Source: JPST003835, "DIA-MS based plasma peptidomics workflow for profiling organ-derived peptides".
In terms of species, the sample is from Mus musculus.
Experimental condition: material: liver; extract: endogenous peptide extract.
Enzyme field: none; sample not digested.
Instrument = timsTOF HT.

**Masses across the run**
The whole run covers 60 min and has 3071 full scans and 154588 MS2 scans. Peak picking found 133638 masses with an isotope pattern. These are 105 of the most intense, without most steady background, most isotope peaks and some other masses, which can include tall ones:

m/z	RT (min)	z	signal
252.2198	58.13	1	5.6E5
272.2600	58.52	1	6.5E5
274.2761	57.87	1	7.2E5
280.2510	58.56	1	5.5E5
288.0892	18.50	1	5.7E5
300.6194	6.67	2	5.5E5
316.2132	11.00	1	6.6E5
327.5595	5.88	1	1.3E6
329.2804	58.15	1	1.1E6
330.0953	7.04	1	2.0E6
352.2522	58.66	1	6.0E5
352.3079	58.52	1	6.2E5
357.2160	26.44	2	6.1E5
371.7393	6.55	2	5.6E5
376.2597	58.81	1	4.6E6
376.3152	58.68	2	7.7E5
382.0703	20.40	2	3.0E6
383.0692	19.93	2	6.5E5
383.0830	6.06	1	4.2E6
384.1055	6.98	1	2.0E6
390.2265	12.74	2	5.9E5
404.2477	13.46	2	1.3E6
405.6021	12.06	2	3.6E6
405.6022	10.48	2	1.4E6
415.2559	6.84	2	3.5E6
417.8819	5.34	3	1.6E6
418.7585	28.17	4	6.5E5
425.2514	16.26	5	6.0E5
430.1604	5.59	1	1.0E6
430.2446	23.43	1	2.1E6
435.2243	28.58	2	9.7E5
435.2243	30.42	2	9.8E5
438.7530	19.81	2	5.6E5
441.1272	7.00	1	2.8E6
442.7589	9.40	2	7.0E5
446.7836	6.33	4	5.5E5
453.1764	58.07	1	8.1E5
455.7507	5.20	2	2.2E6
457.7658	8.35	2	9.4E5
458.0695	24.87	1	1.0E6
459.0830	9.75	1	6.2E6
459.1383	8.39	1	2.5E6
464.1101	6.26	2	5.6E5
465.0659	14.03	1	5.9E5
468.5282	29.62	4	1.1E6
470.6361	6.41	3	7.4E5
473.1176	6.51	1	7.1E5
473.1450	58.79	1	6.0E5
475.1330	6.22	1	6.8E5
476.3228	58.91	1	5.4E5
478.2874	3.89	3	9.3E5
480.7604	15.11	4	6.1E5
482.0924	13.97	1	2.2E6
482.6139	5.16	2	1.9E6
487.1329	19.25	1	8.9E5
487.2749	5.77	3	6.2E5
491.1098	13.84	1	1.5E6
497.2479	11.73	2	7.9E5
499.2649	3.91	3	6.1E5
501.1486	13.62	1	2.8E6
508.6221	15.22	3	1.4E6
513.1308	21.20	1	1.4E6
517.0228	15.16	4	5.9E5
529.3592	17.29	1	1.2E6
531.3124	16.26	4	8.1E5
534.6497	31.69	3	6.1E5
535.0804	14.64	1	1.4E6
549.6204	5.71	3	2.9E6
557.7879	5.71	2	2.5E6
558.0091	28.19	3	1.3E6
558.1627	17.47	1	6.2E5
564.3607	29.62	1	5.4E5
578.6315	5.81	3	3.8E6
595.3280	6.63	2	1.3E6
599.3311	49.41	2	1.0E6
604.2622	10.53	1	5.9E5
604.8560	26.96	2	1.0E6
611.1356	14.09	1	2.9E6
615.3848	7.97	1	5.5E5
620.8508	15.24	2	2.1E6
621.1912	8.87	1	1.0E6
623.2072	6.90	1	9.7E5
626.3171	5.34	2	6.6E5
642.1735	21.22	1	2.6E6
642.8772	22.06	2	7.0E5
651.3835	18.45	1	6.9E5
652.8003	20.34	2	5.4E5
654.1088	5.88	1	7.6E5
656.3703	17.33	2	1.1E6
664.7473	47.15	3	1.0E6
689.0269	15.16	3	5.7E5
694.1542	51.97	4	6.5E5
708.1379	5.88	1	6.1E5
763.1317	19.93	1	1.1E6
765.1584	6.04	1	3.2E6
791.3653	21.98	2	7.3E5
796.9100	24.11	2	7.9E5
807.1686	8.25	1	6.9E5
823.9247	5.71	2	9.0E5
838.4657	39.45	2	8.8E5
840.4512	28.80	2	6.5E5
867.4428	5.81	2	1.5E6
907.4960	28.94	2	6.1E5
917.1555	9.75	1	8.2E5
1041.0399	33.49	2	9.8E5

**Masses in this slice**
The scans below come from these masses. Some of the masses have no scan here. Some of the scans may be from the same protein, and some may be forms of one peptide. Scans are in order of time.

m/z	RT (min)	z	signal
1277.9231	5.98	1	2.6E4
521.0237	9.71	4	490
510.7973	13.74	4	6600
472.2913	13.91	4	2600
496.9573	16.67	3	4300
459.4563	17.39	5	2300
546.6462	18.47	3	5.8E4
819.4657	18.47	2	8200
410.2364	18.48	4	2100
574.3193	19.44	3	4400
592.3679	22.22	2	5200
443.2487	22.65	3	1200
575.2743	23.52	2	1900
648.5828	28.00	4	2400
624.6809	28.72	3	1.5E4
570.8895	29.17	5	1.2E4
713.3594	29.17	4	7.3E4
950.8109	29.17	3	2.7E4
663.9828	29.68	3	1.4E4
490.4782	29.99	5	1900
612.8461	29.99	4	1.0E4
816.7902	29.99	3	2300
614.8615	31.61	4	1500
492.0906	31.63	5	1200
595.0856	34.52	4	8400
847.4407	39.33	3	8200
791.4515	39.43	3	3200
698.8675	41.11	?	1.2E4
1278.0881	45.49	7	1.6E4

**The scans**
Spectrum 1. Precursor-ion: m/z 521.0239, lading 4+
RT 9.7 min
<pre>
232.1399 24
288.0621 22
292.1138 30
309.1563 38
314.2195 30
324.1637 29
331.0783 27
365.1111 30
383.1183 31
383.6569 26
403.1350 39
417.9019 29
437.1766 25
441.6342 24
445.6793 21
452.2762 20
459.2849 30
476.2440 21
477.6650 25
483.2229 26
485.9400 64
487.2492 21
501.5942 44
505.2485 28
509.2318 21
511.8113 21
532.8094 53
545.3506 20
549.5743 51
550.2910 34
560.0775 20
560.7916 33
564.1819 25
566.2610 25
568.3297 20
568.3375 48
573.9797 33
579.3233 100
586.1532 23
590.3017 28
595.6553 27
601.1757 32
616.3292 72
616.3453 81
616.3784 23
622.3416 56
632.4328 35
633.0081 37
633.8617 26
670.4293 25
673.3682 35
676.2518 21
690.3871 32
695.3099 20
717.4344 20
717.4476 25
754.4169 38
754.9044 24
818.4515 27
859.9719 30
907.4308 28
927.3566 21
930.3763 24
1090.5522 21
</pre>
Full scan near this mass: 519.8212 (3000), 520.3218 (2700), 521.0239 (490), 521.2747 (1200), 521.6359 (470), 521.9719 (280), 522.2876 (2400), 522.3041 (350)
Top candidate: SEETKQNEAFSLTAKGKGR
ID confidence: confident, 99%
Next best: none
Protein: Complement C3 (C3, P01027)
Peaks accounted for: 232.14 is y2, 459.28 is y9^2, 509.23 is b9^2, 532.81 is y10^2, 545.35 is y5, 568.33 is y11^2, 579.32 is y16^3, 616.38 is y6, 622.34 is y17^3, 717.43 is y7, 859.97 is y16-NH3^2

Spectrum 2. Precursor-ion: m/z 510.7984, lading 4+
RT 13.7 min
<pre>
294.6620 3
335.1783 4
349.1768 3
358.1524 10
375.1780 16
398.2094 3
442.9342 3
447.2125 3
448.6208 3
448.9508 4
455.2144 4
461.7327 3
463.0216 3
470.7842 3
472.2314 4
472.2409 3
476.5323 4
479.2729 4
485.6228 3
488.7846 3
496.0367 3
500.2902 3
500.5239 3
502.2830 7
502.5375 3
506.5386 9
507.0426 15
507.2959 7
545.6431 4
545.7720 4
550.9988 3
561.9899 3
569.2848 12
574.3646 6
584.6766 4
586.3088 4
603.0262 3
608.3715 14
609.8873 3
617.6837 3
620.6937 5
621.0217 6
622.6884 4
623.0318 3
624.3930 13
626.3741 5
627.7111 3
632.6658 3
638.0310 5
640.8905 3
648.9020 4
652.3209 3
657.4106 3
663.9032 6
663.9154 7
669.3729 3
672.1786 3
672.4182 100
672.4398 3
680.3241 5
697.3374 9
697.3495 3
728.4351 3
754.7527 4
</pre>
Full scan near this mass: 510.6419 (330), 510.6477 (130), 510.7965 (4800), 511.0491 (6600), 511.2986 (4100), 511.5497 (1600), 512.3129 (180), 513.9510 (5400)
Top candidate: no confident match

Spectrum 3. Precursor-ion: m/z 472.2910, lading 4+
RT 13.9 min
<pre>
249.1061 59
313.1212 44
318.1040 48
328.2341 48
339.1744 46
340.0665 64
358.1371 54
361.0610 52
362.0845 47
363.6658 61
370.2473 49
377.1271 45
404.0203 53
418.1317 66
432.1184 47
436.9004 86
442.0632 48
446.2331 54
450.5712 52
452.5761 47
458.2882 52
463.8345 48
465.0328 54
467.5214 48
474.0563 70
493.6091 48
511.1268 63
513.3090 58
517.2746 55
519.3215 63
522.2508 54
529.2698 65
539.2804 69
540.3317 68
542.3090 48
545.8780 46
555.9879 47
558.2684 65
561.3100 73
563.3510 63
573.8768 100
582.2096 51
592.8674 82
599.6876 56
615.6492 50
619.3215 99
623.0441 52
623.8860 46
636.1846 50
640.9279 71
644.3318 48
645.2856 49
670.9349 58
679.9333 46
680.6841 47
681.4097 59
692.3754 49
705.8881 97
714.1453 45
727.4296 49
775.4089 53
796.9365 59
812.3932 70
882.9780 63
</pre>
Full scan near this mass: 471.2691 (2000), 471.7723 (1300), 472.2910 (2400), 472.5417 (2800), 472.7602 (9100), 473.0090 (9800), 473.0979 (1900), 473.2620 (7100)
Top candidate: EALSKNPGYIKLRKIR
ID confidence: possible, 60%
Next best: none
Protein: Prohibitin-2 (Phb2, O35129), if the peptide is right
Peaks accounted for: 463.83 is y7^2, 573.88 is y9^2

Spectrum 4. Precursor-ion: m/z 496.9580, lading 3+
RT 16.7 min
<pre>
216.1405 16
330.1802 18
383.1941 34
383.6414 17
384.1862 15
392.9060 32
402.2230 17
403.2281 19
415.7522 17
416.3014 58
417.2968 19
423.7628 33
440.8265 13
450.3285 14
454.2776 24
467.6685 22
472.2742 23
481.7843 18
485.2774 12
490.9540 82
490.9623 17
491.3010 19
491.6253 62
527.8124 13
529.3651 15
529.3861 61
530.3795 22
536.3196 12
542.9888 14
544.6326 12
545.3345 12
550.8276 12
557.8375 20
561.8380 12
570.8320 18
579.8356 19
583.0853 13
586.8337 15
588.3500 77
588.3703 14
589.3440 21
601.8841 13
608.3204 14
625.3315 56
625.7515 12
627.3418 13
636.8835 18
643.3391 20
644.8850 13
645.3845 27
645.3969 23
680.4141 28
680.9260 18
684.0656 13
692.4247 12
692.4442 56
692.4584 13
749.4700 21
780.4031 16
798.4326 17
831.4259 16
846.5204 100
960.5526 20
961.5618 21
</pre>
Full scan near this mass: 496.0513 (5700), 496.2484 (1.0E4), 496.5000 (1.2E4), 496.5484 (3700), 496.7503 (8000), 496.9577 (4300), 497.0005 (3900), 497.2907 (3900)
Top candidate: EALSKNPGYIKLR
ID confidence: confident, 99%
Next best: none
Protein: Prohibitin-2 (Phb2, O35129)
Peaks accounted for: 330.18 is int(SKN), 383.19 is b4-H2O, 416.30 is y3, 423.76 is y7^2, 472.27 is y8-NH3^2, 490.95 is prec-H2O^3, 529.39 is y4, 536.32 is y9-NH3^2, 579.84 is y10-NH3^2, 588.35 is y10^2, 625.33 is b6-H2O, 643.34 is b6, 644.89 is y11^2, 680.41 is y12^2, 692.44 is y5, 749.47 is y6, 780.40 is b8-NH3, 846.52 is y7, 960.55 is y8, 961.56 is y8 isotope

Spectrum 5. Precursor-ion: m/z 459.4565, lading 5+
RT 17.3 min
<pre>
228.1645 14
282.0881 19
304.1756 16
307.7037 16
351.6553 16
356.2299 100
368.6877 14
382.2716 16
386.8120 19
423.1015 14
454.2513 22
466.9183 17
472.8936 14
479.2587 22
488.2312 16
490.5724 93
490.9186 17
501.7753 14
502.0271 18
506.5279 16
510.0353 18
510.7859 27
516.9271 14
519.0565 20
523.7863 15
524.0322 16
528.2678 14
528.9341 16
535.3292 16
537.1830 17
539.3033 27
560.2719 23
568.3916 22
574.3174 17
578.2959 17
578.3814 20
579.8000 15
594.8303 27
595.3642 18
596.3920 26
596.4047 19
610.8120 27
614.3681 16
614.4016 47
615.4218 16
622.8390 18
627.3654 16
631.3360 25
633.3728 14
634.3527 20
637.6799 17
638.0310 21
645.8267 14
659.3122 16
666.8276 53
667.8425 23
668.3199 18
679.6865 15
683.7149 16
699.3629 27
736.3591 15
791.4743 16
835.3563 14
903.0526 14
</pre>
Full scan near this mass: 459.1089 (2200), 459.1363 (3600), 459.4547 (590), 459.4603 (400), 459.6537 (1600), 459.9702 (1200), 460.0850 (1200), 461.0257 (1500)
Top candidate: unassigned

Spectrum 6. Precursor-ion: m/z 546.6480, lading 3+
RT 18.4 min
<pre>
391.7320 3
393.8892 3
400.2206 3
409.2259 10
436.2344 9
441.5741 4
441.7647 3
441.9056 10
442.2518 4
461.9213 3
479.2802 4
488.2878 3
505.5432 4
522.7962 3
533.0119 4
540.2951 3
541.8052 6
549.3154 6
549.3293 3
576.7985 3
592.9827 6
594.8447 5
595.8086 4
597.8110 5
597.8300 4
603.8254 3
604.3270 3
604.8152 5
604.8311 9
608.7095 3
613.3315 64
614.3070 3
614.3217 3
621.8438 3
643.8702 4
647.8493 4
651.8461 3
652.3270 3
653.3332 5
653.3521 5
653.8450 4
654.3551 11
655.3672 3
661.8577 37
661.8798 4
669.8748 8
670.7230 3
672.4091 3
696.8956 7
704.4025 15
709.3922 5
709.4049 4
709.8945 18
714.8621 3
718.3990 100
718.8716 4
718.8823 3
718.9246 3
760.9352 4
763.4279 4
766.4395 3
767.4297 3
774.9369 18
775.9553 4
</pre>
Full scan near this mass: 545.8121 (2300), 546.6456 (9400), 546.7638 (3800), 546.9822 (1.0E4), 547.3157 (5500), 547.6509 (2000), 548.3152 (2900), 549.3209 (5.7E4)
Top candidate: KHTSSLKVTNEPILA
ID confidence: confident, 99%
Next best: none
Protein: Delta-1-pyrroline-5-carboxylate dehydrogenase, mitochondrial (Aldh4a1, Q8CHT0)
Peaks accounted for: 391.73 is b7^2, 436.23 is b4-H2O, 540.30 is b10-NH3^2, 549.33 is y10^2, 604.33 is b11-H2O^2, 604.82 is b11-NH3^2, 613.33 is b11^2, 653.35 is b12-NH3^2, 654.36 is b6, 661.86 is b12^2, 709.39 is b13-H2O^2, 709.89 is b13-NH3^2, 718.40 is b13^2, 766.44 is b14-NH3^2, 774.94 is b14^2

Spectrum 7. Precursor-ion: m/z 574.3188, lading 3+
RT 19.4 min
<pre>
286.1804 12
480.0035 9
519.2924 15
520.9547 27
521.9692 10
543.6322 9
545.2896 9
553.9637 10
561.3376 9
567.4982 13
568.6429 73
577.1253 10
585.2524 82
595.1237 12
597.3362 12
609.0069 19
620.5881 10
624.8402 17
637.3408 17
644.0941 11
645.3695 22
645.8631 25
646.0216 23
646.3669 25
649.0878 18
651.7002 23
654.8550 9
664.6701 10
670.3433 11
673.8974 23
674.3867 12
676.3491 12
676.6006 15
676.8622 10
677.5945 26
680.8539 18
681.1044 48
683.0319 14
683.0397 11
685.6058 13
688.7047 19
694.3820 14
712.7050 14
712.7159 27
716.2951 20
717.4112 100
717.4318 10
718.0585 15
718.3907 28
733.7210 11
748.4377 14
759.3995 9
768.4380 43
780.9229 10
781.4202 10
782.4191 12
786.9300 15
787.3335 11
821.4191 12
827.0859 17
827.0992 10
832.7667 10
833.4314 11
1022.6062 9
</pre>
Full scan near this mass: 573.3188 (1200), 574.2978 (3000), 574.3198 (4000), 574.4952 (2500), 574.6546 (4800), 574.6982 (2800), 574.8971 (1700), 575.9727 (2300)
Top candidate: WTSPQVIKETHKPLG
ID confidence: probable, 90%
Next best: none
Protein: Delta-1-pyrroline-5-carboxylate dehydrogenase, mitochondrial (Aldh4a1, Q8CHT0)
Peaks accounted for: 286.18 is y3, 561.34 is y10^2, 568.64 is prec-NH3^3, 673.90 is y12^2, 717.41 is y13^2, 718.39 is b12^2, 781.42 is y7, 1022.61 is y9

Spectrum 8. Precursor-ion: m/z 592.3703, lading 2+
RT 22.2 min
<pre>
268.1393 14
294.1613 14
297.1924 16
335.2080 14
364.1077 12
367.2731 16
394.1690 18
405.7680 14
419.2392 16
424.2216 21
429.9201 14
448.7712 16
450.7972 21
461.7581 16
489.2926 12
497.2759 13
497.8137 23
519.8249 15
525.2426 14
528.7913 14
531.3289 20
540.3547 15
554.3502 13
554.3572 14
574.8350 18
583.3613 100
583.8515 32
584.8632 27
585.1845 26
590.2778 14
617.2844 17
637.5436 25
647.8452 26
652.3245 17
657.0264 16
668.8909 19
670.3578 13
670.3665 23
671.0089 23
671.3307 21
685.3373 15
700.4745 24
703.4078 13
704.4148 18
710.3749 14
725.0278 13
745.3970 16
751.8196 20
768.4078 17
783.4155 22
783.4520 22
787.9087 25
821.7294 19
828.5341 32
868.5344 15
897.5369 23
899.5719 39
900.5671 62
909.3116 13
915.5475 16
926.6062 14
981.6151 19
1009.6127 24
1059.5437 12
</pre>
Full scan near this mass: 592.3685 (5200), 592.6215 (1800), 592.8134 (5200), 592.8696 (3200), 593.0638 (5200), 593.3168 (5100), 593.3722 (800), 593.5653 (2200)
Top candidate: QRAQVSLLIR
ID confidence: confident, 99%
Next best: none
Protein: Prohibitin-2 (Phb2, O35129)
Peaks accounted for: 268.14 is b2-NH3, 405.77 is y7-H2O^2, 448.77 is b8^2, 519.82 is y9-NH3^2, 583.36 is prec-H2O^2, 583.85 is prec-NH3^2, 670.37 is b6, 700.47 is y6, 783.45 is b7, 828.53 is y7, 899.57 is y8, 1009.61 is b9

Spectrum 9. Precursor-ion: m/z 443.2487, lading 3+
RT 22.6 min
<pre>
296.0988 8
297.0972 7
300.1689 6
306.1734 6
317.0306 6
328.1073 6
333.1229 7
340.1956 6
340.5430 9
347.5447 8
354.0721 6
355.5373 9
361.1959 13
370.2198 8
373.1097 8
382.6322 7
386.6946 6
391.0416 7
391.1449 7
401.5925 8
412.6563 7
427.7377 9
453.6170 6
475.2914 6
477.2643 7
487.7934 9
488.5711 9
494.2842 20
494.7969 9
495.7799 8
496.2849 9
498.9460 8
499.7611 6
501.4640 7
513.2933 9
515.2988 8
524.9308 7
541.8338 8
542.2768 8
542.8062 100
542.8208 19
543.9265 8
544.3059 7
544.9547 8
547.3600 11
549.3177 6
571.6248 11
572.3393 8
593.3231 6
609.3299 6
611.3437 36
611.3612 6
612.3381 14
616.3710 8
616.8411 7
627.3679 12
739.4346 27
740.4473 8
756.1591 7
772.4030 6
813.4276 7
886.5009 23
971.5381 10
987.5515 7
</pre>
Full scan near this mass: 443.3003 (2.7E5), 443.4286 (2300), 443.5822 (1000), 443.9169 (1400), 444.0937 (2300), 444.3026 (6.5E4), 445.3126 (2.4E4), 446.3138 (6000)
Top candidate: GSVPTFKHLWR
ID confidence: confident, 99%
Next best: none
Protein: Delta-1-pyrroline-5-carboxylate dehydrogenase, mitochondrial (Aldh4a1, Q8CHT0)
Peaks accounted for: 306.17 is y4^2, 361.20 is y2, 370.22 is y5^2, 427.74 is b8^2, 494.28 is y7^2, 542.81 is y8^2, 611.34 is y4, 739.43 is y5, 886.50 is y6, 987.55 is y7

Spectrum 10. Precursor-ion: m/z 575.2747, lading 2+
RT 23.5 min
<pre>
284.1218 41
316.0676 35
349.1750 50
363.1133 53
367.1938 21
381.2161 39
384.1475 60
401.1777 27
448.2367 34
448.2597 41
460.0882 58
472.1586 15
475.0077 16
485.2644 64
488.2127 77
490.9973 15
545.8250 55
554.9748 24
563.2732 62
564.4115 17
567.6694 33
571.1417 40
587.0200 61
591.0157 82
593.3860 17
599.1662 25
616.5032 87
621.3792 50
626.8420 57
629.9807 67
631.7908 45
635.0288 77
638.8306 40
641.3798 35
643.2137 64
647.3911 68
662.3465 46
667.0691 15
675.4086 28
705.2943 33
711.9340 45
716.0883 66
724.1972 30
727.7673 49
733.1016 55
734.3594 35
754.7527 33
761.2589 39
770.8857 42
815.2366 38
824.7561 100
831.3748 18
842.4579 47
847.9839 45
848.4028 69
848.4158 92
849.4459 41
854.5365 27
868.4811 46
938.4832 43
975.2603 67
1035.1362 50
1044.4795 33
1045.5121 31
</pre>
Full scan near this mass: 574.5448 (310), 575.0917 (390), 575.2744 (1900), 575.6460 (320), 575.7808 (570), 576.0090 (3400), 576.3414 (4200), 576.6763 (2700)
Top candidate: DSVWVDVKDS
ID confidence: probable, 95%
Next best: none
Protein: Complement C3 (C3, P01027)
Peaks accounted for: 284.12 is b3-H2O, 349.18 is y3, 448.24 is y4, 488.21 is b4, 563.27 is y5, 662.35 is y6, 831.37 is y7-NH3, 848.42 is y7, 1044.48 is b9

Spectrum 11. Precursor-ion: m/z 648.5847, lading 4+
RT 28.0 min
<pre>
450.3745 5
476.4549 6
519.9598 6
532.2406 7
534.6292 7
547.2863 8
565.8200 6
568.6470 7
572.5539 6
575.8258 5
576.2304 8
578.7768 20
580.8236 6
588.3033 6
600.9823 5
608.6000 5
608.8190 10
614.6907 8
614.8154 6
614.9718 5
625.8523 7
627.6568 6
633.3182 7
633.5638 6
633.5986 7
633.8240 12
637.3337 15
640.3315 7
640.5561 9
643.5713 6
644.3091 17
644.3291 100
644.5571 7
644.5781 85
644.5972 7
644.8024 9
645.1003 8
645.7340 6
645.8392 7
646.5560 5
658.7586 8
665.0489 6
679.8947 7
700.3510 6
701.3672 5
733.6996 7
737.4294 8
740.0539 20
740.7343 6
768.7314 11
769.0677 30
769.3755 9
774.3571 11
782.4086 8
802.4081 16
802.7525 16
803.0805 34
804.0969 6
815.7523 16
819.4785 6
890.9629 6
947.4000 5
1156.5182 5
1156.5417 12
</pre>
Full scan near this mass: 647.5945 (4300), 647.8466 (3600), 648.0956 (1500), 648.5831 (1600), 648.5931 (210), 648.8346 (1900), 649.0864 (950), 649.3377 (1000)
Top candidate: WTSPQVIKETHKPLGDWRYSY
ID confidence: probable, 90%
Next best: none
Protein: Delta-1-pyrroline-5-carboxylate dehydrogenase, mitochondrial (Aldh4a1, Q8CHT0)
Peaks accounted for: 578.78 is y9^2, 633.82 is y10-H2O^2, 644.33 is prec-NH3^4, 644.58 is prec-NH3^4 isotope, 768.73 is y19^3, 769.07 is y19^3 isotope, 774.36 is y5, 802.41 is y20^3, 1156.54 is y9

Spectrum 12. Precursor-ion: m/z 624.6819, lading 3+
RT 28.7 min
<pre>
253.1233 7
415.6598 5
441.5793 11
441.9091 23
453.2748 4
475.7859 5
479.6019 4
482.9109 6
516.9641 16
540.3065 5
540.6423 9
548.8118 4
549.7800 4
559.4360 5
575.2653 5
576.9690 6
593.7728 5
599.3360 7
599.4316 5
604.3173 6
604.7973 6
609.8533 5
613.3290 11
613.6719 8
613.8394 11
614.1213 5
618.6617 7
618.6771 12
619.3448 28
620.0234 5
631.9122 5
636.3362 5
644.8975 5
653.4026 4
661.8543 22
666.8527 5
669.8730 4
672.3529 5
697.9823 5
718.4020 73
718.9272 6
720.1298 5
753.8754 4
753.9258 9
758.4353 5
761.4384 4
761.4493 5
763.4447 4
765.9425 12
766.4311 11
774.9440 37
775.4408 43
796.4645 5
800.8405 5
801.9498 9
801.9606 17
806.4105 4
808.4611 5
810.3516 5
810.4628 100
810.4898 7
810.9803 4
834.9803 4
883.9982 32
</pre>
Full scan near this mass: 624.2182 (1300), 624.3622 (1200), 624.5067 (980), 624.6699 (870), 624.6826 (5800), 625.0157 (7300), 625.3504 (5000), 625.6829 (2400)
Relative to scan 6, this peptide measures about 234.10 Da heavier. Shared peaks include that scan's b11^2, b12^2, b13^2 and b14^2.
Top candidate: KHTSSLKVTNEPILAFS
ID confidence: probable, 90%
Next best: none
Protein: Delta-1-pyrroline-5-carboxylate dehydrogenase, mitochondrial (Aldh4a1, Q8CHT0)
Peaks accounted for: 453.27 is int(EPIL), 548.81 is b10^2, 613.33 is b11^2, 618.68 is prec-H2O^3, 661.85 is b12^2, 718.40 is b13^2, 765.94 is b14-H2O^2, 766.43 is b14-NH3^2, 774.94 is b14^2, 775.44 is b14^2 isotope, 801.95 is b15-NH3^2, 810.46 is b15^2, 884.00 is b16^2

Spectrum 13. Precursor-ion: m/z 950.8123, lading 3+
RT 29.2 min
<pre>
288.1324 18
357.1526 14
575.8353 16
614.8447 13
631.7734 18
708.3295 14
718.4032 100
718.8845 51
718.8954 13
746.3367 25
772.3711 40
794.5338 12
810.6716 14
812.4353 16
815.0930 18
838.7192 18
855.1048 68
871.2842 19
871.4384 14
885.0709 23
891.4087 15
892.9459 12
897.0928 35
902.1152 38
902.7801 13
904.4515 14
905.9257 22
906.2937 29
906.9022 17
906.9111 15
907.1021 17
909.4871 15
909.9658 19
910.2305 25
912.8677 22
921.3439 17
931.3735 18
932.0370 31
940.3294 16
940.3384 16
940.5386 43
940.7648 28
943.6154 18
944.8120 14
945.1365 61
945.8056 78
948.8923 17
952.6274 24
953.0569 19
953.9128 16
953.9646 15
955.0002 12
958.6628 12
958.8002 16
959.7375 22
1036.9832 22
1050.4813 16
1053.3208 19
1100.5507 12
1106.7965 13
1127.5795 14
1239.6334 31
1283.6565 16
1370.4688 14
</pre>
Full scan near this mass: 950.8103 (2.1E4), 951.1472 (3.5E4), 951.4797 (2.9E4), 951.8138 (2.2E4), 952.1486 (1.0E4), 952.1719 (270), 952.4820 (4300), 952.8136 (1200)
Top candidate: WTSPQVIKETHKPLGDWRYSYMQ
ID confidence: probable, 90%
Next best: none
Protein: Delta-1-pyrroline-5-carboxylate dehydrogenase, mitochondrial (Aldh4a1, Q8CHT0)
Peaks accounted for: 288.13 is b2, 357.15 is b3-H2O, 708.33 is y11^2, 718.40 is b12^2, 772.37 is y12^2, 812.44 is b7, 855.10 is y21^3, 891.41 is y14^2, 909.49 is b16^2, 940.54 is b8, 944.81 is prec-H2O^3, 945.14 is prec-NH3^3

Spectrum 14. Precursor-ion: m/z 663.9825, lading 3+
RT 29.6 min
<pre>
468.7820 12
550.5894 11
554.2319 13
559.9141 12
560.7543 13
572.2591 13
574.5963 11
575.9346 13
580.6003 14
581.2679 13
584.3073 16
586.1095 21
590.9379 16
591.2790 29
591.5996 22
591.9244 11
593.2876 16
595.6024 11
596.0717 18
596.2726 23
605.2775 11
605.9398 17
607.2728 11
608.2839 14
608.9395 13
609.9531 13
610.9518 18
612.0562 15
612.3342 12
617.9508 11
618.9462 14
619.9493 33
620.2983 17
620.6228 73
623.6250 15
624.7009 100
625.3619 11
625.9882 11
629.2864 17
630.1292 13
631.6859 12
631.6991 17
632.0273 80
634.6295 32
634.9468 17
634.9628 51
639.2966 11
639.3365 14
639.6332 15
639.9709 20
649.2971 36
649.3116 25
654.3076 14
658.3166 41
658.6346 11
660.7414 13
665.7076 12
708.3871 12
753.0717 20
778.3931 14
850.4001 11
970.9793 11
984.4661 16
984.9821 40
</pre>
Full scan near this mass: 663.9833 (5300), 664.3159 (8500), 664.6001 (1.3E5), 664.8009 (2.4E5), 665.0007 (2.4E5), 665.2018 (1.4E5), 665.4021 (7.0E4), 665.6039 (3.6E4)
Top candidate: unidentified

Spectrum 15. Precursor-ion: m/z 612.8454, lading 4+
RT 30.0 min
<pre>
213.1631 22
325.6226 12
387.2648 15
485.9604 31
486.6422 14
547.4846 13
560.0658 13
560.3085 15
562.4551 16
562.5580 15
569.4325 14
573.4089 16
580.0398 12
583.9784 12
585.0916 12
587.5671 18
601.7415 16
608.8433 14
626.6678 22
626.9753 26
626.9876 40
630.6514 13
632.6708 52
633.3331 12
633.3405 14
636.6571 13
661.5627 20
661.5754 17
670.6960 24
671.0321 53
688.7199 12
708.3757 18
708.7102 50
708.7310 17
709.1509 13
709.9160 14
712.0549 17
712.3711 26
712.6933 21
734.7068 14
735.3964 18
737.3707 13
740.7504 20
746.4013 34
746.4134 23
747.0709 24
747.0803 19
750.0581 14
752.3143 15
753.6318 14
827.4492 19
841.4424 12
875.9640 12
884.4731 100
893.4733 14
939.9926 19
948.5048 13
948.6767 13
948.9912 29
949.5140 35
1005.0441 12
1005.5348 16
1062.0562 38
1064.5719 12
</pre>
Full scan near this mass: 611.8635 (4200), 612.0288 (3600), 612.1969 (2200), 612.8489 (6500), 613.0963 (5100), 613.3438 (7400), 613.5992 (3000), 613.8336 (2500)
Top candidate: LVLNLQDESFTRGSDSLIKGKK
ID confidence: probable, 90%
Next best: none
Protein: Prohibitin-2 (Phb2, O35129)
Peaks accounted for: 213.16 is b2, 387.26 is y7^2, 573.41 is y5, 632.67 is y17^3, 708.38 is y19^3, 709.92 is y13-H2O^2, 875.96 is y16-NH3^2, 884.47 is y16^2, 939.99 is y17-NH3^2, 948.50 is y17^2, 1005.04 is y18^2, 1062.06 is y19^2

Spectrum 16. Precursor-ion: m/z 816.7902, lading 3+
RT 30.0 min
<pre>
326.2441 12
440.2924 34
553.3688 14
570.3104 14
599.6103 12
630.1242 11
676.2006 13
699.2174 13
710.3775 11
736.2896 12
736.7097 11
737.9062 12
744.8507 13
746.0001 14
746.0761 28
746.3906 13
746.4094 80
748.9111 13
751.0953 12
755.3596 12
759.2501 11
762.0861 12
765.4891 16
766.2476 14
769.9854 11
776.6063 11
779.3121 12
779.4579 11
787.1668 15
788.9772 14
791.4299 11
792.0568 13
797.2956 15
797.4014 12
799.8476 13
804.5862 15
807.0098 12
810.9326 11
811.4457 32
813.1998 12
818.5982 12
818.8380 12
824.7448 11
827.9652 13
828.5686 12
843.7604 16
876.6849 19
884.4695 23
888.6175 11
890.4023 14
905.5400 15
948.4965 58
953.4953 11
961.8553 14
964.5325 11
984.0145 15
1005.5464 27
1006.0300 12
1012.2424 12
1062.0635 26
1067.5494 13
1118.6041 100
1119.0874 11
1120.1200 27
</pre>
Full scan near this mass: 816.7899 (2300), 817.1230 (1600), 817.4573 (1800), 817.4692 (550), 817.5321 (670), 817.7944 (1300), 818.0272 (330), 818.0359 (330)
Same neutral mass as scan 15, at another charge and at about the same time. Shared peaks include scan 15's y16^2, y17^2 and y19^2.
Top candidate: LVLNLQDESFTRGSDSLIKGKK
ID confidence: possible, 60%
Next best: none
Protein: Prohibitin-2 (Phb2, O35129), if the peptide is right
Peaks accounted for: 326.24 is b3, 440.29 is b4, 553.37 is b5, 746.08 is y20^3, 884.47 is y16^2, 948.50 is y17^2, 1062.06 is y19^2, 1118.60 is y20^2

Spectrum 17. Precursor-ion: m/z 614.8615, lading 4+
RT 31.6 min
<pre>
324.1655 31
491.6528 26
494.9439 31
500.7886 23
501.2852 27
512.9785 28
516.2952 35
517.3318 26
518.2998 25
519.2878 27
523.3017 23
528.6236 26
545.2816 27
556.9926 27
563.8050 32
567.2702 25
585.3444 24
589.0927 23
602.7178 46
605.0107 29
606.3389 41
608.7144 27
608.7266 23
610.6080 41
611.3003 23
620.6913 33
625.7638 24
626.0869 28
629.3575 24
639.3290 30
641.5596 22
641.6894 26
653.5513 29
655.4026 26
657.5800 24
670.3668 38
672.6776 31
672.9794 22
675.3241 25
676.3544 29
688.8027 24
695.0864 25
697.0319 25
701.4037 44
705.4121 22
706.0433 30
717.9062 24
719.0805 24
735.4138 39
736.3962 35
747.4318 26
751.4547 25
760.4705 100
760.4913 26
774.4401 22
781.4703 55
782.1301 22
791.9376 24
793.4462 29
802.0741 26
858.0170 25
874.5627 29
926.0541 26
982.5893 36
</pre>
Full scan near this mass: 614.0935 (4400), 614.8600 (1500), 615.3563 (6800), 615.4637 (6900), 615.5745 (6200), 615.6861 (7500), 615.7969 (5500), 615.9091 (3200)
Top candidate: NLQHLHITGNKVDILPKQLFK
ID confidence: probable, 85%
Next best: AYNLALPKQYVAHILTLKLVST (unlikely, 5%)
Protein: Volume-regulated anion channel subunit LRRC8D (Lrrc8d, Q8BGR2)
Peaks accounted for (best match): 518.30 is y4-NH3, 528.62 is b14^3, 606.34 is b5, 610.61 is prec-NH3^4, 655.40 is y17^3, 760.47 is y6, 781.47 is y20^3, 926.05 is y16^2, 982.59 is y17^2

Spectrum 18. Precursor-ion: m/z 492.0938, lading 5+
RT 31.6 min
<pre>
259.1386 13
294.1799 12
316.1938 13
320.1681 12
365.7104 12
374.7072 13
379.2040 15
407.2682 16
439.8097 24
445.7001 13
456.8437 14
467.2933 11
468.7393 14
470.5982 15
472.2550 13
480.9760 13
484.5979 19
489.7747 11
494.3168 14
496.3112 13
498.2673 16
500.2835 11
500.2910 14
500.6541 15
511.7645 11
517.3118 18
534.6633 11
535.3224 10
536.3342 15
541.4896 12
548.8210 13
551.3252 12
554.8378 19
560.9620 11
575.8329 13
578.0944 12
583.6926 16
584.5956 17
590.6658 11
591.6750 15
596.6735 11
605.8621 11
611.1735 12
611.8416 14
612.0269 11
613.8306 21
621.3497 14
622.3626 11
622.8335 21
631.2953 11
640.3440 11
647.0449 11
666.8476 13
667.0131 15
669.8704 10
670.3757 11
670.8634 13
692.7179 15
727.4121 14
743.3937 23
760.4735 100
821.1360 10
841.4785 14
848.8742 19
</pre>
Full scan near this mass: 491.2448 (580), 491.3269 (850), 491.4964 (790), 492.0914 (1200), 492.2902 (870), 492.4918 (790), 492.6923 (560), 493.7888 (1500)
Top candidate: NLQHLHITGNKVDILPKQLFK
ID confidence: probable, 90%
Next best: none
Protein: Volume-regulated anion channel subunit LRRC8D (Lrrc8d, Q8BGR2)
Peaks accounted for: 294.18 is y2, 407.27 is y3, 517.31 is y4-H2O, 535.32 is y4, 669.87 is b12-NH3^2, 670.38 is b12-NH3^2 isotope, 743.39 is b6, 760.47 is y6

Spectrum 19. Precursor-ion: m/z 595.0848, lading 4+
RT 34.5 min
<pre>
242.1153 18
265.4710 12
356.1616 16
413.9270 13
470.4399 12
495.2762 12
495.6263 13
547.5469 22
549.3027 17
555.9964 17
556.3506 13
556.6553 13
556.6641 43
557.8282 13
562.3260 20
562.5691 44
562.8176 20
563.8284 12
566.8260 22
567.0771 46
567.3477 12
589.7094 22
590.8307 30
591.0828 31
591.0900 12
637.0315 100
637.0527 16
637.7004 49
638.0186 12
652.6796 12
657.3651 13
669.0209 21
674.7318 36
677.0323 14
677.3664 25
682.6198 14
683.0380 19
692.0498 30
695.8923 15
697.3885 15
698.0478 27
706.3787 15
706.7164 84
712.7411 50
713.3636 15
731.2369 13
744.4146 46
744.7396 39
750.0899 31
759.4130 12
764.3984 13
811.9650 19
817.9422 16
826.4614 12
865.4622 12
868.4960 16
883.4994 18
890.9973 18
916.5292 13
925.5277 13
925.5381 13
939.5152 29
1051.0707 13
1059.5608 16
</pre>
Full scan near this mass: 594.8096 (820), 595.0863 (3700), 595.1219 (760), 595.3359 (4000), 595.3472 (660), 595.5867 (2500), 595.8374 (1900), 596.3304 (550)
Top candidate: [Acetyl]-AQNLKDLAGRLPAGPRGMGTALK
ID confidence: probable, 90%
Next best: none
Protein: Prohibitin-2 (Phb2, O35129)
Peaks accounted for: 242.12 is b2, 356.16 is b3, 556.00 is y17^3, 566.83 is y22^4, 567.08 is y22^4 isotope, 590.83 is prec-NH3^4, 591.08 is prec-NH3^4 isotope, 637.03 is y19^3, 674.73 is y20^3, 677.37 is y7, 683.04 is b20^3, 695.89 is b13^2, 706.72 is b21^3, 712.74 is y21^3, 744.41 is b22^3, 891.00 is y18^2, 1051.07 is b21-NH3^2, 1059.56 is b21^2

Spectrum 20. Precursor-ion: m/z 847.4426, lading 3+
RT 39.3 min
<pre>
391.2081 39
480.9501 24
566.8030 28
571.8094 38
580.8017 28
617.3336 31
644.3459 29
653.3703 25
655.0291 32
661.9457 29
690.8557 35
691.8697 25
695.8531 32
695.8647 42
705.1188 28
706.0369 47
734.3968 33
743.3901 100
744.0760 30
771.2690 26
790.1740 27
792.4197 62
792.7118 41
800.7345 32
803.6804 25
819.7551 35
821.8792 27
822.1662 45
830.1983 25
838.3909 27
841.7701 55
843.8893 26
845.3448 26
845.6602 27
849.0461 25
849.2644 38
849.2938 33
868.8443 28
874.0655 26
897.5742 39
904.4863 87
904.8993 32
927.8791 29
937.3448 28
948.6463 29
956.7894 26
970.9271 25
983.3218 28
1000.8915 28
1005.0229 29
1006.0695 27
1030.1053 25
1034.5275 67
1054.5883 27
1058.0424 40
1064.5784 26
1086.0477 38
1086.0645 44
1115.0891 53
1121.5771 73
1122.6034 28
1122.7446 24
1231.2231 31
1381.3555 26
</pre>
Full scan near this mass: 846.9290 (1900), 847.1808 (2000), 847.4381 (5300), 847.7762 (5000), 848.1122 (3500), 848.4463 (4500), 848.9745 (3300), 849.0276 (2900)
Top candidate: AGAVAYGVRESVFTVEGGHRAIFF
ID confidence: probable, 90%
Next best: none
Protein: Prohibitin-2 (Phb2, O35129)
Peaks accounted for: 566.80 is y10^2, 571.81 is b12-H2O^2, 580.80 is b12^2, 617.33 is y11^2, 653.37 is y5, 690.86 is y12^2, 695.86 is b14-H2O^2, 841.77 is prec-NH3^3, 904.49 is y8, 1058.04 is b21^2, 1086.05 is y19^2, 1121.58 is y20^2

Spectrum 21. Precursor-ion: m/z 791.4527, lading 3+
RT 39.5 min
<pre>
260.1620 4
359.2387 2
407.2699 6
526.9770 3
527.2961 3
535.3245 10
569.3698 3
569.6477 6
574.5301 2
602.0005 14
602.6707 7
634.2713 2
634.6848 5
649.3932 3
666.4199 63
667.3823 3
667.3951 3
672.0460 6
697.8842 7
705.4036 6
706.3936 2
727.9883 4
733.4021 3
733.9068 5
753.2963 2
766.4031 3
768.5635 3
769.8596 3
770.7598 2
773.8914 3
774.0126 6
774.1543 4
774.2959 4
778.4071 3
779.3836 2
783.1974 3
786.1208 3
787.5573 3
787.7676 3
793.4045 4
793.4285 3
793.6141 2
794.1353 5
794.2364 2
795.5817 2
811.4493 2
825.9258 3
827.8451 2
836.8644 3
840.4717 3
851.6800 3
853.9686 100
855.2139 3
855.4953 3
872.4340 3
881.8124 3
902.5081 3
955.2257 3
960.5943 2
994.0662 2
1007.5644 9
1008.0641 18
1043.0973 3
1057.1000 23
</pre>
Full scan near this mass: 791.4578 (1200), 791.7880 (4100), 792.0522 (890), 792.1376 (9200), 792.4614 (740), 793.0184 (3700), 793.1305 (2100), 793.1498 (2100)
Top candidate: ARTALPRGTGNEVAALQPPLVQL
ID confidence: probable, 90%
Next best: none
Protein: Collagen alpha-1(XVIII) chain (Col18a1, P39061)
Peaks accounted for: 260.16 is y2, 407.27 is int(PPLV), 535.32 is int(PPLVQ), 569.37 is y5, 649.39 is y6-NH3, 666.42 is y6, 697.88 is b14^2, 733.40 is b15^2, 733.91 is b15^2 isotope, 853.97 is b17^2, 902.51 is b18^2, 1007.56 is b20^2, 1008.06 is b20^2 isotope, 1057.10 is b21^2

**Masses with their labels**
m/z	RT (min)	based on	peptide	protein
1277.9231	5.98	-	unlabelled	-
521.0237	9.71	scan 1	SEETKQNEAFSLTAKGKGR	C3
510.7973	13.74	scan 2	unlabelled	-
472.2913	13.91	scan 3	EALSKNPGYIKLRKIR (uncertain)	Phb2, if the peptide is right
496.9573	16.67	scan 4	EALSKNPGYIKLR	Phb2
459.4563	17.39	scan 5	unlabelled	-
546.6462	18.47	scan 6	KHTSSLKVTNEPILA	Aldh4a1
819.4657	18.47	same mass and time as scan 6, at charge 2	KHTSSLKVTNEPILA	Aldh4a1
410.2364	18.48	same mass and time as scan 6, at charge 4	KHTSSLKVTNEPILA	Aldh4a1
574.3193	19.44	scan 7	WTSPQVIKETHKPLG	Aldh4a1
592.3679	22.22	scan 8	QRAQVSLLIR	Phb2
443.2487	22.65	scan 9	GSVPTFKHLWR	Aldh4a1
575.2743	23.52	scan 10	DSVWVDVKDS	C3
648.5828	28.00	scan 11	WTSPQVIKETHKPLGDWRYSY	Aldh4a1
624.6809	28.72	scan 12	KHTSSLKVTNEPILAFS	Aldh4a1
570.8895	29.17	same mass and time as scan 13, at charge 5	WTSPQVIKETHKPLGDWRYSYMQ	Aldh4a1
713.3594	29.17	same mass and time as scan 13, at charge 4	WTSPQVIKETHKPLGDWRYSYMQ	Aldh4a1
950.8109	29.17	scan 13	WTSPQVIKETHKPLGDWRYSYMQ	Aldh4a1
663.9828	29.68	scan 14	unlabelled	-
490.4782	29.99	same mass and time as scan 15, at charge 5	LVLNLQDESFTRGSDSLIKGKK	Phb2
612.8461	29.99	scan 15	LVLNLQDESFTRGSDSLIKGKK	Phb2
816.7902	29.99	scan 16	LVLNLQDESFTRGSDSLIKGKK (uncertain)	Phb2, if the peptide is right
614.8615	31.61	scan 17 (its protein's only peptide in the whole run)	NLQHLHITGNKVDILPKQLFK	Lrrc8d (rests on one peptide)
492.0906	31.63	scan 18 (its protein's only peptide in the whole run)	NLQHLHITGNKVDILPKQLFK	Lrrc8d (rests on one peptide)
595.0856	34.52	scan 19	[Acetyl]-AQNLKDLAGRLPAGPRGMGTALK	Phb2
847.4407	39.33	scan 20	AGAVAYGVRESVFTVEGGHRAIFF	Phb2
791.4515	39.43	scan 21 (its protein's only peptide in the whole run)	ARTALPRGTGNEVAALQPPLVQL	Col18a1 (rests on one peptide)
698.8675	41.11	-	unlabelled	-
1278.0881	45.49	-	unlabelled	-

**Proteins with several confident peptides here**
- Scans 1 and 10: 2 peptides of Complement C3 (C3, P01027). These scans cover residues 549-558 and 1321-1339 of its 1663 residues.
- Scans 4, 8, 15, 19 and 20: 5 peptides of Prohibitin-2 (Phb2, O35129). These scans cover residues 2-24, 29-52, 156-165, 240-252 and 278-299 of its 299 residues. Scans 3 and 16 may belong here too.
- Scans 6, 7, 9, 11, 12 and 13: 6 peptides of Delta-1-pyrroline-5-carboxylate dehydrogenase, mitochondrial (Aldh4a1, Q8CHT0). These scans cover residues 24-40, 285-295 and 540-562 of its 562 residues.